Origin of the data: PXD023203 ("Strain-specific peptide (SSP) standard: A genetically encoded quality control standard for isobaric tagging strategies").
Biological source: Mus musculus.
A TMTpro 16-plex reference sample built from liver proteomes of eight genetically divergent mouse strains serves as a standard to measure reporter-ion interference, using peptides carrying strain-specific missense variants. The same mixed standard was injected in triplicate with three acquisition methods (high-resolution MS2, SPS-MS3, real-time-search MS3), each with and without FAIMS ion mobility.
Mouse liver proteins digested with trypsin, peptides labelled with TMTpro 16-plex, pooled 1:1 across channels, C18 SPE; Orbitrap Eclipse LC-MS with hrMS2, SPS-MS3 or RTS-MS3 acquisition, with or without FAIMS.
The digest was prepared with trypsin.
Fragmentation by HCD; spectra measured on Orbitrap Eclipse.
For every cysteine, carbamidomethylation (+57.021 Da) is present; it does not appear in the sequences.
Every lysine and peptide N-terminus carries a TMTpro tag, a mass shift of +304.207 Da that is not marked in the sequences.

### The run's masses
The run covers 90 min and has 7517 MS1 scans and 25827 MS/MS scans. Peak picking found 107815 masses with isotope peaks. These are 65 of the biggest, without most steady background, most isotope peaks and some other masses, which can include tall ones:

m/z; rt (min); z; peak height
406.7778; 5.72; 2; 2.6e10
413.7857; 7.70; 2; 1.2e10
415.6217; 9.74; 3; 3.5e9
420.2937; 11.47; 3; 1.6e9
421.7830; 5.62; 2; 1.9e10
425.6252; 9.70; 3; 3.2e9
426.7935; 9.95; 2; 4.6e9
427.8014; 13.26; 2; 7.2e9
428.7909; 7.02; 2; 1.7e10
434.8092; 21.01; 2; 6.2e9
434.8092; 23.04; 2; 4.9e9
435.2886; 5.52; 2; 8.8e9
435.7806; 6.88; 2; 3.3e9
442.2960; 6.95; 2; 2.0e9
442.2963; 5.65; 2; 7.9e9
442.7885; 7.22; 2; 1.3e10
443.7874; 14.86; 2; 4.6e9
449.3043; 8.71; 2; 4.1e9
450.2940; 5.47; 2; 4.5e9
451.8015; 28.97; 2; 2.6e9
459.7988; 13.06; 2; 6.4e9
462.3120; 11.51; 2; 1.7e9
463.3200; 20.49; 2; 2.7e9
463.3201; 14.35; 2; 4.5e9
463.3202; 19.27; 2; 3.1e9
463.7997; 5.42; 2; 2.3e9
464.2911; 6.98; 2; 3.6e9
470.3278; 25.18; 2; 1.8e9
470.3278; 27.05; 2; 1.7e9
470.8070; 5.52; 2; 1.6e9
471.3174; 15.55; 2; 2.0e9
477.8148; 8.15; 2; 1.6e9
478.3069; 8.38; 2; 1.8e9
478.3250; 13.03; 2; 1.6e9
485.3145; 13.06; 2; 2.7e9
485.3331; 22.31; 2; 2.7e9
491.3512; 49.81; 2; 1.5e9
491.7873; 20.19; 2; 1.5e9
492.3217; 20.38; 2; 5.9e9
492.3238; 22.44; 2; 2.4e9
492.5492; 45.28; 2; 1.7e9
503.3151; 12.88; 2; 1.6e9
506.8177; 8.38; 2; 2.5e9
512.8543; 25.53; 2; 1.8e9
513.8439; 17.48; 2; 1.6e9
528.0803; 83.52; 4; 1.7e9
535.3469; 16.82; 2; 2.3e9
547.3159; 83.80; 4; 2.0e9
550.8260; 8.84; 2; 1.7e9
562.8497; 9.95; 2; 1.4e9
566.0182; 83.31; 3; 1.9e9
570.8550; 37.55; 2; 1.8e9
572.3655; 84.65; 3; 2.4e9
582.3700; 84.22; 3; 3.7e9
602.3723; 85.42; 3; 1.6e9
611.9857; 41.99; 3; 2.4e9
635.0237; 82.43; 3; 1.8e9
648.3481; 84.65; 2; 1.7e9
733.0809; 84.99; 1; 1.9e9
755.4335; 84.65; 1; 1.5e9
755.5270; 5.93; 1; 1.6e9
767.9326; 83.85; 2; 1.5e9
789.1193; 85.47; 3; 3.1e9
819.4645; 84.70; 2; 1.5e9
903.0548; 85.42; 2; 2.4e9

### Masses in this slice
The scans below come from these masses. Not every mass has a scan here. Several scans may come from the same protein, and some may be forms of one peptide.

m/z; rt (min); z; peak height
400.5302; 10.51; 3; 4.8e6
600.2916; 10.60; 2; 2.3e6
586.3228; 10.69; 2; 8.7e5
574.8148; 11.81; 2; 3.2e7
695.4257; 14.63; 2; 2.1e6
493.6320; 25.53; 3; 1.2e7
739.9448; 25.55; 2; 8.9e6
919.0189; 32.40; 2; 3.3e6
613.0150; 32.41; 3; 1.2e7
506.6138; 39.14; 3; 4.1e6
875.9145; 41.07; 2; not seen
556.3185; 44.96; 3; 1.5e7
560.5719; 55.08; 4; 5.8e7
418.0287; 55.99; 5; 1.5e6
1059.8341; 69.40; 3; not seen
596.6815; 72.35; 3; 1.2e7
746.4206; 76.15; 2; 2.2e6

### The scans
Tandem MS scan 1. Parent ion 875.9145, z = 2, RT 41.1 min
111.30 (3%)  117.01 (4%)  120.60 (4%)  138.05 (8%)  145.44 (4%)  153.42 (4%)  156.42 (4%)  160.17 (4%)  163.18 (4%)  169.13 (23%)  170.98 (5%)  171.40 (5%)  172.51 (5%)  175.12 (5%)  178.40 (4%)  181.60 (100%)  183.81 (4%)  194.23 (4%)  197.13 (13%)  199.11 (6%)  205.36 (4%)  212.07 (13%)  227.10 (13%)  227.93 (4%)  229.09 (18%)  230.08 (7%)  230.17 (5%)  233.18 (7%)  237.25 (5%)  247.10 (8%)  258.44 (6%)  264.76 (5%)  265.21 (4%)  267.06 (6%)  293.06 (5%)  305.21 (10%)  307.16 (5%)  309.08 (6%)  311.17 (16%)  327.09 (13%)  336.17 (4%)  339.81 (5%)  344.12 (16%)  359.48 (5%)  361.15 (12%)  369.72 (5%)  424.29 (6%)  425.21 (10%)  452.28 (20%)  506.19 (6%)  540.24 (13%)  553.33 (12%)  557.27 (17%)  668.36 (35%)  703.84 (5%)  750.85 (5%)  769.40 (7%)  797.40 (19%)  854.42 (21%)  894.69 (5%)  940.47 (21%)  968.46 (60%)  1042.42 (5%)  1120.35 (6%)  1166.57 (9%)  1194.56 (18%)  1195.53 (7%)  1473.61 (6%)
Matched peaks: {"y2-H2O": 229.09, "y2-NH3": 230.08, "y2": 247.10, "intact tag": 305.21, "internal PVN": 311.17, "y3-NH3": 344.12, "y3": 361.15, "a1": 424.29, "internal PVNN": 425.21, "b1": 452.28, "y5-NH3": 540.24, "b2": 553.33, "y5": 557.27, "b3": 668.36, "a4": 769.40, "b4": 797.40, "b5": 854.42, "a6": 940.47, "b6": 968.46, "a8": 1166.57, "b8": 1194.56}
Candidate peptides:
#1 FTDEGNPEPVNNN: firm, 99%
Source protein: Solute carrier organic anion transporter family member 1B2 (Slco1b2, Q9JJL3)

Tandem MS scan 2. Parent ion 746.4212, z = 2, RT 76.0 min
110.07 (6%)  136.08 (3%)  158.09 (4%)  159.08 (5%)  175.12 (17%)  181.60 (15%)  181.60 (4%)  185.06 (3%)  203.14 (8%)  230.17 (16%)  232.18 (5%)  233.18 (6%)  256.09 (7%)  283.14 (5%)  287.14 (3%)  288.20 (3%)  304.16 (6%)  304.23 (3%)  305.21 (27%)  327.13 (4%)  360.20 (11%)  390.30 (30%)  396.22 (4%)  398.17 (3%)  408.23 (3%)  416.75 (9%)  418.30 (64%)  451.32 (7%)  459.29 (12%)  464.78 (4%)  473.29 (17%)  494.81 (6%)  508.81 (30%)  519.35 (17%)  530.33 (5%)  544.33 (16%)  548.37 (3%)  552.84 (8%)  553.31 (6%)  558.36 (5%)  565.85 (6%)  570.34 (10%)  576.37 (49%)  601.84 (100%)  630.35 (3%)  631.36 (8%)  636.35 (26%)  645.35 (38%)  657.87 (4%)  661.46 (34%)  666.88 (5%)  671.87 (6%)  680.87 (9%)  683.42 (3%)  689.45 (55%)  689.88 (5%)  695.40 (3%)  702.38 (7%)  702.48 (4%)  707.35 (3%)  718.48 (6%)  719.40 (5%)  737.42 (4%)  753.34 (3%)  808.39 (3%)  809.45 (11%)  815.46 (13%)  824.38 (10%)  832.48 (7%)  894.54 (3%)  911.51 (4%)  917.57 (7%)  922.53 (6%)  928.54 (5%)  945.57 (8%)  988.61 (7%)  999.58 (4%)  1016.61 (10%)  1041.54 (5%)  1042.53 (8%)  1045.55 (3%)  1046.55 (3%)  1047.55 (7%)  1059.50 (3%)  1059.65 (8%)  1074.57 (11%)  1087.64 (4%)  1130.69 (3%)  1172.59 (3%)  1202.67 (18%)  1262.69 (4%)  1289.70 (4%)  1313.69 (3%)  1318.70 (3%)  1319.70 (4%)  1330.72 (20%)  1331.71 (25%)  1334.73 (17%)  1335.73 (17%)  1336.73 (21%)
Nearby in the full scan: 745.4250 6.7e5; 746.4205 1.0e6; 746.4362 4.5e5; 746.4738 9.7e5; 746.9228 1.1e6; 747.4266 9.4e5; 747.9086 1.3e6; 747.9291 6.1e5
Matched peaks: {"y2": 203.14, "intact tag": 305.21, "b5-NH3 2+": 464.78, "b5 2+": 473.29, "b6 2+": 508.81, "b7 2+": 544.33, "b8 2+": 601.84, "b9-H2O 2+": 636.35, "b9 2+": 645.35, "b10-H2O 2+": 671.87, "b10 2+": 680.87, "b3-NH3": 702.38, "b3": 719.40, "precursor-H2O 2+": 737.42, "b4-NH3": 815.46, "b4": 832.48, "a5": 917.57, "b5-NH3": 928.54, "b5": 945.57, "a6": 988.61, "b6-NH3": 999.58, "b6": 1016.61, "a7": 1059.65, "b7": 1087.64, "b8": 1202.67, "b9": 1289.70}
Candidate peptides:
#1 REELLAADSAL: firm, 99%
Source protein: Sulfate anion transporter 1 (Slc26a1, P58735)

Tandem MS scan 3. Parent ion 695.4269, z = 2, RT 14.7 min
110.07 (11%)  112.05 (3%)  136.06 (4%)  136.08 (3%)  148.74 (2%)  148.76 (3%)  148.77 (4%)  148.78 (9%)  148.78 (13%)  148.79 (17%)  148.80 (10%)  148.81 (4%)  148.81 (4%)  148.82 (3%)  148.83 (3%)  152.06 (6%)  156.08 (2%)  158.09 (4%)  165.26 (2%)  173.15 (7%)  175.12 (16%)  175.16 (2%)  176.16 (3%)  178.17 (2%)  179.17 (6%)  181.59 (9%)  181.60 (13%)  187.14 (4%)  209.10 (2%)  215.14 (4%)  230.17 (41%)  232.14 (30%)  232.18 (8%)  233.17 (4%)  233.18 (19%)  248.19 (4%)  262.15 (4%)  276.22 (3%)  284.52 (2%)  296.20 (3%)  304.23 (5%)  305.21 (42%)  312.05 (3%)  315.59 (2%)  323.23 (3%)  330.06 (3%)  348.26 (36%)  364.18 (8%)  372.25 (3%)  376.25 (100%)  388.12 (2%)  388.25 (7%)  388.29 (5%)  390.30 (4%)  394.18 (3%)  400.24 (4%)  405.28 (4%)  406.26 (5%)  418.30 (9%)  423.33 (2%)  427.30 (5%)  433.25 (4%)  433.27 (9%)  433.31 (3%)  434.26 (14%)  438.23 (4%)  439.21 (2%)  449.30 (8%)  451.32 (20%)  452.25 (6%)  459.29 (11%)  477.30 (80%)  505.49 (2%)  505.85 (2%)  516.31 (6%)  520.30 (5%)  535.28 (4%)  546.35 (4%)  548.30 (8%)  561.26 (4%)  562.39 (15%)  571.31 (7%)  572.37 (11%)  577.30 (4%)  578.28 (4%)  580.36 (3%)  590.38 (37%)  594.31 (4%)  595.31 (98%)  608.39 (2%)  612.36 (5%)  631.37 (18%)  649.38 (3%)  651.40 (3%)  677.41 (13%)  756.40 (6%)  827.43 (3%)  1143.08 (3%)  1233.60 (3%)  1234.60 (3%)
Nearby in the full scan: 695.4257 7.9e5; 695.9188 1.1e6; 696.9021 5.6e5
Matched peaks: nothing assigned
Candidate peptides: none found

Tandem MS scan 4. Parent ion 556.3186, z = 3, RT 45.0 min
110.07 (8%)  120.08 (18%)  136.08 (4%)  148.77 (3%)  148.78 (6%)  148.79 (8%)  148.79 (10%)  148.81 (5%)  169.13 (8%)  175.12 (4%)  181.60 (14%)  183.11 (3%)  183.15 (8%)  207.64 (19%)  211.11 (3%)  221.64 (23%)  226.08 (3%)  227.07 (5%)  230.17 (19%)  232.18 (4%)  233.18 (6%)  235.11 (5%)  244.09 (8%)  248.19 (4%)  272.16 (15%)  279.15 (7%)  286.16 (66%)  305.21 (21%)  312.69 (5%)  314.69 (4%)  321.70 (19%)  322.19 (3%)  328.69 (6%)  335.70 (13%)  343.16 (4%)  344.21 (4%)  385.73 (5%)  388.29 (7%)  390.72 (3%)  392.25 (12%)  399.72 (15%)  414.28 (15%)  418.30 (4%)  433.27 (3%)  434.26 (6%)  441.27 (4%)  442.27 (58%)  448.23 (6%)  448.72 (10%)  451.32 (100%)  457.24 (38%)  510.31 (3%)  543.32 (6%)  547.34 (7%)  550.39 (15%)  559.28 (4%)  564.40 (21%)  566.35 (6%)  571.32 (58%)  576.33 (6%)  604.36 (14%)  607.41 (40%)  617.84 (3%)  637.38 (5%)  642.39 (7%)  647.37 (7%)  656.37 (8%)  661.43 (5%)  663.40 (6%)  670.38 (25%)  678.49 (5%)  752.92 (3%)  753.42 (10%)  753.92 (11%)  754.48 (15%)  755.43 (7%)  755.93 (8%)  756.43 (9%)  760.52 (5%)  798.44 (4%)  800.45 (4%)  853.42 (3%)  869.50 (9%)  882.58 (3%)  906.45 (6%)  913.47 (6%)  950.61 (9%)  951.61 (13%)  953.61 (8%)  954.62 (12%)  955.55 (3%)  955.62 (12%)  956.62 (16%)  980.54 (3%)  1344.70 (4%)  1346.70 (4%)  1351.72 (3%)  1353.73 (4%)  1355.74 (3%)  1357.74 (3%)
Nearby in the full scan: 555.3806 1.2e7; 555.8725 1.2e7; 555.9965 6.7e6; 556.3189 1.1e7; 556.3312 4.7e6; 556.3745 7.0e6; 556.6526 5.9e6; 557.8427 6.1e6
Matched peaks: {"Imm-H": 110.07, "Imm-F": 120.08, "b1 2+": 221.64, "internal QD": 244.09, "b2 2+": 286.16, "intact tag": 305.21, "b3 2+": 335.70, "internal VQD": 343.16, "b4-H2O 2+": 390.72, "b4 2+": 399.72, "a1": 414.28, "b1": 442.27, "b5-H2O 2+": 448.23, "b5-NH3 2+": 448.72, "y1": 451.32, "b5 2+": 457.24, "a2": 543.32, "y2": 550.39, "b7 2+": 559.28, "b2": 571.32, "y3": 607.41, "a3": 642.39, "b3": 670.38, "y4": 754.48, "b4": 798.44, "y5": 869.50, "b5": 913.47, "y6-NH3": 980.54}
Candidate peptides:
#1 HEVQDFGVK: firm, 99%
Source protein: 17-beta-hydroxysteroid dehydrogenase type 6 (Hsd17b6, Q9R092)

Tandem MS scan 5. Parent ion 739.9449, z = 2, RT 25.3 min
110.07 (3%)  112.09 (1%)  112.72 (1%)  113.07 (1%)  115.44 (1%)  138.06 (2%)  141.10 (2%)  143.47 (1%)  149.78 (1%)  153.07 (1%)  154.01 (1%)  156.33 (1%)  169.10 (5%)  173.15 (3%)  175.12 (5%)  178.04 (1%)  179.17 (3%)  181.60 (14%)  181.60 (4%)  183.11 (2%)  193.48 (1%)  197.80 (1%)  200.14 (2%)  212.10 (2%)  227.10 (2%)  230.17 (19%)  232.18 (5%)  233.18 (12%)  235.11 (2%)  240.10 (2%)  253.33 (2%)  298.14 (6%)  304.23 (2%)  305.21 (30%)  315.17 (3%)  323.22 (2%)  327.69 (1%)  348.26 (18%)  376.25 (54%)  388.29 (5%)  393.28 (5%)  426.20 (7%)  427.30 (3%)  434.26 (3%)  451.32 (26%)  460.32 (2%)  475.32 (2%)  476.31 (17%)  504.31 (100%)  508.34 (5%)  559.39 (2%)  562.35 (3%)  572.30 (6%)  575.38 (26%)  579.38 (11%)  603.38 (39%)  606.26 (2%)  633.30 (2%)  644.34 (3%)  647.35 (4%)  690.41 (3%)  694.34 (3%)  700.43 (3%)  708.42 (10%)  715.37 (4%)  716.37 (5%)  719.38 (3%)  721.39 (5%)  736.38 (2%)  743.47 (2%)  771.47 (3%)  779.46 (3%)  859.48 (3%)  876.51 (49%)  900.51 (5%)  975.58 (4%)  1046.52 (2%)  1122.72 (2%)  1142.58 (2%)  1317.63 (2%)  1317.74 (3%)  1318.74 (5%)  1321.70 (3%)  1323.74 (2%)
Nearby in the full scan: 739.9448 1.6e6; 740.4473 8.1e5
Matched peaks: {"internal PA-CO": 141.10, "internal PA": 169.10, "internal PAE": 298.14, "intact tag": 305.21, "a1": 348.26, "b1": 376.25, "internal PAEQ": 426.20, "y1": 451.32, "a2": 476.31, "b2": 504.31, "y2-NH3": 562.35, "a3": 575.38, "y2": 579.38, "b3": 603.38, "y3-H2O": 690.41, "b4": 700.43, "y3": 708.42, "a5": 743.47, "b5": 771.47, "y4": 779.46, "y5-NH3": 859.48, "y5": 876.51, "b6": 900.51, "y6": 975.58}
Candidate peptides:
#1 AQVPAEQK: firm, 99%
Source protein: Sulfite oxidase, mitochondrial (Suox, Q8R086)

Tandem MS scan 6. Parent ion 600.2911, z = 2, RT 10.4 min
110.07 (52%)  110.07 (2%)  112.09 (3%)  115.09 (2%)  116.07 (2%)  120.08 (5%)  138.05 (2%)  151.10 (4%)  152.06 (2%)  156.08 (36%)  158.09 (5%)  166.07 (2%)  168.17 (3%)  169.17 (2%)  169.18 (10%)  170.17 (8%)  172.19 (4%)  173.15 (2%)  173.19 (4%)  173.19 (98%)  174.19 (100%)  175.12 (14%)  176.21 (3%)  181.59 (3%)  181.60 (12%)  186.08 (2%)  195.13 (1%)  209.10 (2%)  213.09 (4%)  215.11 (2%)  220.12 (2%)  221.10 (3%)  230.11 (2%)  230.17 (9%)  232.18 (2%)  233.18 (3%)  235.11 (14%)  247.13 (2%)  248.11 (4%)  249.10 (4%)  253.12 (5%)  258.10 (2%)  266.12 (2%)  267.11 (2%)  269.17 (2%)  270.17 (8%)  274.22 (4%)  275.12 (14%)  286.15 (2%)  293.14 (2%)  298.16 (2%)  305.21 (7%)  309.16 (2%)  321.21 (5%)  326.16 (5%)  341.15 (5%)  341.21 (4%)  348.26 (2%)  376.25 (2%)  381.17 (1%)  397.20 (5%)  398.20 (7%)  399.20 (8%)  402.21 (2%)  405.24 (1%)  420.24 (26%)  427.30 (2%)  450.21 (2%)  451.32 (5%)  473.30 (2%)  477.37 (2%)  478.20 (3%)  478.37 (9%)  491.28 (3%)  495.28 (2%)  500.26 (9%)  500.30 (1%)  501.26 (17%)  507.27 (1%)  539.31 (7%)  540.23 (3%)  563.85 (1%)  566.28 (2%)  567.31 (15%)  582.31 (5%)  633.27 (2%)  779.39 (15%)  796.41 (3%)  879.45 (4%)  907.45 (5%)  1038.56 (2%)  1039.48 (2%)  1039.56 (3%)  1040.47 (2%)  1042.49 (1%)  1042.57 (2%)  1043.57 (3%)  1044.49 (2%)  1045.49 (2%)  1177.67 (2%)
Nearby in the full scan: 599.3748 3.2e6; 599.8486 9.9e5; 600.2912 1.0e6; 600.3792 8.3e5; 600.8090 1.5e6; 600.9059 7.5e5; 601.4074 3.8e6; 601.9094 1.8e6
Matched peaks: {"Imm-H": 110.07, "Imm-F": 120.08, "y1": 156.08, "y2-H2O": 275.12, "y2": 293.14, "intact tag": 305.21, "internal PDQ": 341.15, "b1": 420.24, "internal PDQH": 478.20, "a2": 539.31, "b2": 567.31, "y5": 633.27, "b4": 779.39, "a5": 879.45, "b5": 907.45}
Candidate peptides:
#1 DFPDQHH: good, 95%
Source protein: NADH dehydrogenase [ubiquinone] 1 beta subcomplex subunit 6 (Ndufb6, Q3UIU2)

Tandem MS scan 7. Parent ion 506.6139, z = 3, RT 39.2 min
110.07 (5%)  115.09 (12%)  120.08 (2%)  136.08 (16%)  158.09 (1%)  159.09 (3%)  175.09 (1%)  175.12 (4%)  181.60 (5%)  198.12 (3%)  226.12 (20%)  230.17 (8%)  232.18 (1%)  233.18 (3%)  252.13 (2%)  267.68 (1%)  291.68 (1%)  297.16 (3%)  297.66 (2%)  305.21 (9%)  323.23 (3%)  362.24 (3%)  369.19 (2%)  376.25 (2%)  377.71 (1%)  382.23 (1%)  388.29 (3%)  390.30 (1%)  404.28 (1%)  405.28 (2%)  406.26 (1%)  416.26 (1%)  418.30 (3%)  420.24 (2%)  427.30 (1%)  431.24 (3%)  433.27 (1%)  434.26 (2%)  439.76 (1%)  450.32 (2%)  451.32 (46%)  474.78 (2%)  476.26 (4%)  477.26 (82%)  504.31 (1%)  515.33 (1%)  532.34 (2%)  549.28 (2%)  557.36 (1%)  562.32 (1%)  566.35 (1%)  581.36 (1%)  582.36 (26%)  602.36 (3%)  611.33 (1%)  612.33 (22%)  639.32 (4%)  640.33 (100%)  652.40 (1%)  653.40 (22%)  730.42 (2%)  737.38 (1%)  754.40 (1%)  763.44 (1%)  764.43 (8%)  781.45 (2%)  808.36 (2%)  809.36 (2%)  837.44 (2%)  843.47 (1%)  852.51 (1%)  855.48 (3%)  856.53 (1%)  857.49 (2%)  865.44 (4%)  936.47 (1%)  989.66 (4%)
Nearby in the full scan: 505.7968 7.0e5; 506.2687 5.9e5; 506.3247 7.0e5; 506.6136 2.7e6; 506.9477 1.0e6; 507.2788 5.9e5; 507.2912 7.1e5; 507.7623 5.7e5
Matched peaks: {"Imm-Y": 136.08, "internal PQ-CO": 198.12, "internal PQ": 226.12, "y2 2+": 291.68, "internal PQA": 297.16, "intact tag": 305.21, "b1": 362.24, "y5-NH3 2+": 431.24, "y5 2+": 439.76, "y1": 451.32, "b2": 477.26, "y2": 582.36, "a3": 612.33, "b3": 640.33, "y3": 653.40, "b4": 737.38, "y4-H2O": 763.44, "y4-NH3": 764.43, "y4": 781.45, "a5": 837.44, "b5": 865.44, "b6": 936.47}
Candidate peptides:
#1 GDYPQAMK: firm, 99%
Source protein: Stress-induced-phosphoprotein 1 (Stip1, Q60864)

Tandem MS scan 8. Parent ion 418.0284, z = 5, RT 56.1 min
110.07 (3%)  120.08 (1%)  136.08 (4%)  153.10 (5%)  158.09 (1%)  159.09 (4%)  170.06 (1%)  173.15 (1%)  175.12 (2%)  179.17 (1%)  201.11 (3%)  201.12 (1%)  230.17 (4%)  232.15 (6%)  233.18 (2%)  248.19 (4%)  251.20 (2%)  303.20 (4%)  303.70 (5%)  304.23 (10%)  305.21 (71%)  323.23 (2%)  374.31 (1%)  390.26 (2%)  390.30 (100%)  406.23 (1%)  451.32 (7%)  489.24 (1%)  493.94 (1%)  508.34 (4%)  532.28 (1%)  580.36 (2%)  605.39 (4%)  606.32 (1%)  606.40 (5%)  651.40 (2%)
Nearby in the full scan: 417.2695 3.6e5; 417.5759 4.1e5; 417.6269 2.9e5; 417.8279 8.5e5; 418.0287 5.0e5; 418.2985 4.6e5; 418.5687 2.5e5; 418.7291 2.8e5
Matched peaks: nothing assigned
Candidate peptides: unknown

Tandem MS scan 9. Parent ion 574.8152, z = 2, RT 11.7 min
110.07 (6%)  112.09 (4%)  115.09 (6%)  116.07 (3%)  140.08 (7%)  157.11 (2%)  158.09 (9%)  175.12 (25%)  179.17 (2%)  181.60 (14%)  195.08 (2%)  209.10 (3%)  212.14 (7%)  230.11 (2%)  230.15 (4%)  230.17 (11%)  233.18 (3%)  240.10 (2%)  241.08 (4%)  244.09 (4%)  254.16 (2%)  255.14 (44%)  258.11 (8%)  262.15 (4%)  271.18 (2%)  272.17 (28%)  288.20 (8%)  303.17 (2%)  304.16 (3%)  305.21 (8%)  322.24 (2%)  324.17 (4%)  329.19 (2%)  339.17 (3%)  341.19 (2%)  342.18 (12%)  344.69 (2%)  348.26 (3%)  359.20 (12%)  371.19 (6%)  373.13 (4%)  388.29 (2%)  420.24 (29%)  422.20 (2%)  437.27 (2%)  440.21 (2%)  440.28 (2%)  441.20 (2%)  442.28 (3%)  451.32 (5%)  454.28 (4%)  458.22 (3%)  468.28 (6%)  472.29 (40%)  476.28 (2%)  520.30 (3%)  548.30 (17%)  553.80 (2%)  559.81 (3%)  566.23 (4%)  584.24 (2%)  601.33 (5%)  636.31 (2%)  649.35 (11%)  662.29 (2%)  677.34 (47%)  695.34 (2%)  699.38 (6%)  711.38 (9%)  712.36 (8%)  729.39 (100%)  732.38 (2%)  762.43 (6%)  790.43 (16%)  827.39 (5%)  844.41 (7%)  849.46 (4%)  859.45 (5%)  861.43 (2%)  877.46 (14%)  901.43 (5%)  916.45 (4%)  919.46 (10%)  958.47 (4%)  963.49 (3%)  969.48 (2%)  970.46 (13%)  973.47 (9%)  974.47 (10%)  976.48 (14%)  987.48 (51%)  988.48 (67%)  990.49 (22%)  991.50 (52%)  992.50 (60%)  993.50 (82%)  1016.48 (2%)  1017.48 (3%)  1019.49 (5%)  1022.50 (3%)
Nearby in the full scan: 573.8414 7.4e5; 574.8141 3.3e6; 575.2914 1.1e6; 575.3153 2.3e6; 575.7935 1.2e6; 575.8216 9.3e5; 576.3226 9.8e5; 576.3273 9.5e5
Matched peaks: {"Imm-R-NH3": 112.09, "y1-H2O": 157.11, "y1-NH3": 158.09, "y1": 175.12, "internal QE-CO": 230.11, "internal QE-H2O": 240.10, "y2-H2O": 254.16, "y2-NH3": 255.14, "internal QE": 258.11, "y2": 272.17, "intact tag": 305.21, "y3-H2O": 341.19, "y3-NH3": 342.18, "y3": 359.20, "internal QEL": 371.19, "b1": 420.24, "y4-H2O": 454.28, "internal QELS": 458.22, "y4": 472.29, "a2": 520.30, "b2": 548.30, "y5": 601.33, "a3": 649.35, "b3": 677.34, "y6-H2O": 711.38, "y6-NH3": 712.36, "y6": 729.39, "a4": 762.43, "b4": 790.43, "a5": 849.46, "b5-H2O": 859.45, "b5": 877.46}
Candidate peptides:
#1 DQELSPR: firm, 99%
Source protein: NADH dehydrogenase [ubiquinone] 1 beta subcomplex subunit 6 (Ndufb6, Q3UIU2)

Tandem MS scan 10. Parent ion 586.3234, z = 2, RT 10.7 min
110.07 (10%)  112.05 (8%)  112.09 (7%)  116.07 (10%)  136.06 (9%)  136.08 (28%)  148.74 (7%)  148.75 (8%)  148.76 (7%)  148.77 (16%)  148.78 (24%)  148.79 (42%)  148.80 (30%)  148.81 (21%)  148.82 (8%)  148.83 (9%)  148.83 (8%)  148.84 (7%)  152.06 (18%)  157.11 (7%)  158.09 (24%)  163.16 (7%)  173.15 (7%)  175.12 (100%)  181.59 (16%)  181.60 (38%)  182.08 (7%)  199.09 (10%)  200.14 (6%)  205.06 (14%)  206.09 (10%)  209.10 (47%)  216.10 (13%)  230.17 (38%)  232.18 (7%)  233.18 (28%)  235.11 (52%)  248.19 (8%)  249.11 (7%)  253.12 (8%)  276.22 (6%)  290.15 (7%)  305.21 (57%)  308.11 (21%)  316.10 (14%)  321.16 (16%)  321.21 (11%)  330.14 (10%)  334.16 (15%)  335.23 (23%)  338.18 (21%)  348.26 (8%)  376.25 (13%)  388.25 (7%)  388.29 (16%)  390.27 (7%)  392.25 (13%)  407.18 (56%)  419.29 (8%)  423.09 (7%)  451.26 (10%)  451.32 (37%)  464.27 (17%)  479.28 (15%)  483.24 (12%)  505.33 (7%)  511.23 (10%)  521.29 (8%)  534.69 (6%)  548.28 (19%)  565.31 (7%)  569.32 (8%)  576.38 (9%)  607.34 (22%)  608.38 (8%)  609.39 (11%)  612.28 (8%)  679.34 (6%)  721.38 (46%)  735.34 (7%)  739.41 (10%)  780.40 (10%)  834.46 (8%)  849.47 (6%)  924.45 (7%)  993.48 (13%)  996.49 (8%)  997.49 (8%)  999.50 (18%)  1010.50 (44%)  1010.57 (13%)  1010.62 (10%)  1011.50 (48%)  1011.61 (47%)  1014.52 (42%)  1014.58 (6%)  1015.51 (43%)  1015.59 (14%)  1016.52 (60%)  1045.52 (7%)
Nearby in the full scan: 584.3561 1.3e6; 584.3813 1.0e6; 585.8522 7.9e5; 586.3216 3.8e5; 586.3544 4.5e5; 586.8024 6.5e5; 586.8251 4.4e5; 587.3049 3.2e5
Matched peaks: {"Imm-R-NH3": 112.09, "Imm-Y": 136.08, "y1-H2O": 157.11, "y1-NH3": 158.09, "y1": 175.12, "intact tag": 305.21, "y2-NH3": 321.16, "y2": 338.18, "b1": 392.25, "y3": 451.26, "b2": 479.28, "y4-NH3": 548.28, "y4": 565.31, "b3": 607.34, "b4": 721.38, "y6": 780.40, "b5": 834.46}
Candidate peptides:
#1 SSQNLYR: firm, 99%
Source protein: Rab-like protein 3 (Rabl3, Q9D4V7)

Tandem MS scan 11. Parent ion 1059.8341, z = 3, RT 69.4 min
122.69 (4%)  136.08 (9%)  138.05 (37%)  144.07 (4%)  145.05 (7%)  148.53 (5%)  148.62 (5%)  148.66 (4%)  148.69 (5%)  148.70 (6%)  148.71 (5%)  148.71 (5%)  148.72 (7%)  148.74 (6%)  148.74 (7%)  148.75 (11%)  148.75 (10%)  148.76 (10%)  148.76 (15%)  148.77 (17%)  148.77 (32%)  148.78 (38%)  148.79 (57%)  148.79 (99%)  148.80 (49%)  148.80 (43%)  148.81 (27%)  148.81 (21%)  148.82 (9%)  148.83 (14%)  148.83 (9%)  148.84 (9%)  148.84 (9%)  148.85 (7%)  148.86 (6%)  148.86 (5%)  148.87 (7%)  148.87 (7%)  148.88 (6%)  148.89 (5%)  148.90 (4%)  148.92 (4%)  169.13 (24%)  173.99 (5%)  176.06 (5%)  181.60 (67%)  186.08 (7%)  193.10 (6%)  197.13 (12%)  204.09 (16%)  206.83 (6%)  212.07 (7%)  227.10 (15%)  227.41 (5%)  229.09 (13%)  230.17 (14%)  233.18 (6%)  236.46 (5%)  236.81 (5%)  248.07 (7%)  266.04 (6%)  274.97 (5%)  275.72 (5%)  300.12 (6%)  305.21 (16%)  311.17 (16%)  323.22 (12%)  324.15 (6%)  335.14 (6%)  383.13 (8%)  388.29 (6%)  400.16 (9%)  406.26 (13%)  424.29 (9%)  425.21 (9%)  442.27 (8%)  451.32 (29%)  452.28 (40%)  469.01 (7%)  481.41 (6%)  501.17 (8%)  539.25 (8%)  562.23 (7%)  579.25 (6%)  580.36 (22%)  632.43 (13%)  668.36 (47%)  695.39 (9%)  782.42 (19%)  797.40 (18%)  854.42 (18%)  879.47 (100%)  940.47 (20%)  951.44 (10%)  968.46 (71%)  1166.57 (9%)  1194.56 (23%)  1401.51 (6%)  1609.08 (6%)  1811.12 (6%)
Against scan 1, the neutral mass is about 1426.67 Da heavier. Recurring here: that scan's b1, b3, b4, b5, b6 and b8.
Matched peaks: {"Imm-Y": 136.08, "internal PSD": 300.12, "intact tag": 305.21, "internal PVN": 311.17, "internal PEP": 324.15, "internal NGY": 335.14, "internal NNNG": 400.16, "a1": 424.29, "internal PVNN": 425.21, "y1": 451.32, "b1": 452.28, "internal PVNNN": 539.25, "y2": 580.36, "b3": 668.36, "y3": 695.39, "y4": 782.42, "b4": 797.40, "b5": 854.42, "y5": 879.47, "a6": 940.47, "b6-NH3": 951.44, "b6": 968.46, "a8": 1166.57, "b8": 1194.56}
Candidate peptides:
#1 FTDEGNPEPVNNNGYSCVPSDEK: firm, 99%
Source protein: Solute carrier organic anion transporter family member 1B2 (Slco1b2, Q9JJL3)

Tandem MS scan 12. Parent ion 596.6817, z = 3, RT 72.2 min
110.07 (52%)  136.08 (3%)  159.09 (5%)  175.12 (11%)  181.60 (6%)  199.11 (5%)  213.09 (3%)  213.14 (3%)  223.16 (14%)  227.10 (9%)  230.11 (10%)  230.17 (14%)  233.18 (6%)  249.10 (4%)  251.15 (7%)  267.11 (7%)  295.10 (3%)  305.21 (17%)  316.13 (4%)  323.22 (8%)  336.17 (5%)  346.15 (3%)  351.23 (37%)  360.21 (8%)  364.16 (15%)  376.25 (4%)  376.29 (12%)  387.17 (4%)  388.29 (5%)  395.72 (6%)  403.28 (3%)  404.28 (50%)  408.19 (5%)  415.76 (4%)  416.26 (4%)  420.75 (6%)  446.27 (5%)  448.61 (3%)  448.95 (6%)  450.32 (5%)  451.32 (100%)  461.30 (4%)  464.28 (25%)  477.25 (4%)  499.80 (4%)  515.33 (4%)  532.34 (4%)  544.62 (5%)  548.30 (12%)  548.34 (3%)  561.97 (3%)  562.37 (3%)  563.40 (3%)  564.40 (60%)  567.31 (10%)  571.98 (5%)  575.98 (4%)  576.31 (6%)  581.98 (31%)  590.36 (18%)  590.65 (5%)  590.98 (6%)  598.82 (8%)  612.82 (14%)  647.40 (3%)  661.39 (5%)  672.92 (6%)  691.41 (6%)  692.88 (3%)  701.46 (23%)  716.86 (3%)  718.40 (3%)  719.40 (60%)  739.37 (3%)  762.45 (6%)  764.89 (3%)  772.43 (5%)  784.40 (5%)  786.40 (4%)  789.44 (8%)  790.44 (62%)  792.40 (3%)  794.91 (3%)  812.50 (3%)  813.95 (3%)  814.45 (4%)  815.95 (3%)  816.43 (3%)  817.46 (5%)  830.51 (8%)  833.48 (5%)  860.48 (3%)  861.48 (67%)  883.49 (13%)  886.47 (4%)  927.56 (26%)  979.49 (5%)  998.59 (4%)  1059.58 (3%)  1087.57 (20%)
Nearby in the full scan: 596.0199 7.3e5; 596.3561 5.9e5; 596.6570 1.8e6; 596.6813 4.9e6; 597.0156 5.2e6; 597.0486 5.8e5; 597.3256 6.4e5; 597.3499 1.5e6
Matched peaks: {"Imm-H": 110.07, "Imm-W": 159.09, "internal PE-CO": 199.11, "internal HI-CO": 223.16, "internal PE": 227.10, "internal EH-H2O": 249.10, "internal HI": 251.15, "internal EH": 267.11, "intact tag": 305.21, "internal WE": 316.13, "internal PEH-H2O": 346.15, "y3 2+": 351.23, "internal PEH": 364.16, "a1": 376.29, "internal WEA": 387.17, "b1": 404.28, "y4 2+": 415.76, "y4 2+ iso1": 416.26, "y1": 451.32, "y5 2+": 464.28, "internal PEHI": 477.25, "y6 2+": 499.80, "a2": 562.37, "y2": 564.40, "b2": 590.36, "b8 2+": 612.82, "a3": 691.41, "y9 2+": 692.88, "y3": 701.46, "b3": 719.40, "a4": 762.45, "b4-H2O": 772.43, "b4": 790.44, "y4-H2O": 812.50, "y4": 830.51, "a5": 833.48, "b5": 861.48, "y5": 927.56, "y6": 998.59, "a7": 1059.58, "b7": 1087.57}
Candidate peptides:
#1 VWEAAPEHIK: firm, 99%
Source protein: 17-beta-hydroxysteroid dehydrogenase type 6 (Hsd17b6, Q9R092)

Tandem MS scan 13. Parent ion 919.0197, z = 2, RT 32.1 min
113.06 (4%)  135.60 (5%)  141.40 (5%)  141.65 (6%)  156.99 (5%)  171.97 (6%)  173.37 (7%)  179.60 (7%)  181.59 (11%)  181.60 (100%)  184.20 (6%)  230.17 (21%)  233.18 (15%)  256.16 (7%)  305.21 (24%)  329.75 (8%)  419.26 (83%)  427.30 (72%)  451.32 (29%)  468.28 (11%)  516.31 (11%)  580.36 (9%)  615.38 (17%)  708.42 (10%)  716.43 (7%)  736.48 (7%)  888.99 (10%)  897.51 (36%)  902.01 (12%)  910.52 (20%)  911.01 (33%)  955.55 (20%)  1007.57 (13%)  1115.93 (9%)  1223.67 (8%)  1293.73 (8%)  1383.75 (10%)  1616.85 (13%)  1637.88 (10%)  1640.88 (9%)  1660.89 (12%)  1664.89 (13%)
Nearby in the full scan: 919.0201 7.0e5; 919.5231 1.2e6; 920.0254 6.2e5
Matched peaks: {"intact tag": 305.21, "b1": 419.26, "y1": 451.32, "b2": 516.31, "y2": 580.36, "b3": 615.38, "y3": 708.42, "b4": 716.43, "y5": 910.52, "y6": 1007.57}
Candidate peptides:
#1 NPVTNPTTQEK: firm, 99%
Source protein: Solute carrier organic anion transporter family member 1B2 (Slco1b2, Q9JJL3)

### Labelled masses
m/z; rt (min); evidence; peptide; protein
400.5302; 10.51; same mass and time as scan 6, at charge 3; DFPDQHH; Ndufb6
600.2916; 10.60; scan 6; DFPDQHH; Ndufb6
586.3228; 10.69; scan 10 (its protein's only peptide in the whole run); SSQNLYR; Rabl3 (rests on one peptide)
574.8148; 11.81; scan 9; DQELSPR; Ndufb6
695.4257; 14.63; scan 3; no label; -
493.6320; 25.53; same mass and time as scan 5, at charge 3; AQVPAEQK; Suox
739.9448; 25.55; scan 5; AQVPAEQK; Suox
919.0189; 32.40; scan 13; NPVTNPTTQEK; Slco1b2
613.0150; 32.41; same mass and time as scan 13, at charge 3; NPVTNPTTQEK; Slco1b2
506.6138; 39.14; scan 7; GDYPQAMK; Stip1
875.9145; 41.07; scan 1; FTDEGNPEPVNNN; Slco1b2
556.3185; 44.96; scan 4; HEVQDFGVK; Hsd17b6
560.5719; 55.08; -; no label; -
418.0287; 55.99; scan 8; no label; -
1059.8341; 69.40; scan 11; FTDEGNPEPVNNNGYSCVPSDEK; Slco1b2
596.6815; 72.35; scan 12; VWEAAPEHIK; Hsd17b6
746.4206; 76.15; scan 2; REELLAADSAL; Slc26a1

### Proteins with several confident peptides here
- Scans 1, 11 and 13: 3 peptides of Solute carrier organic anion transporter family member 1B2 (Slco1b2, Q9JJL3). These scans cover residues 301-311 and 661-683 of its 689 residues.
- Scans 4 and 12: 2 peptides of 17-beta-hydroxysteroid dehydrogenase type 6 (Hsd17b6, Q9R092). These scans cover residues 192-200 and 226-235 of its 317 residues.
- Scans 6 and 9: 2 peptides of NADH dehydrogenase [ubiquinone] 1 beta subcomplex subunit 6 (Ndufb6, Q3UIU2). These scans cover residues 25-31 and 122-128 of its 128 residues.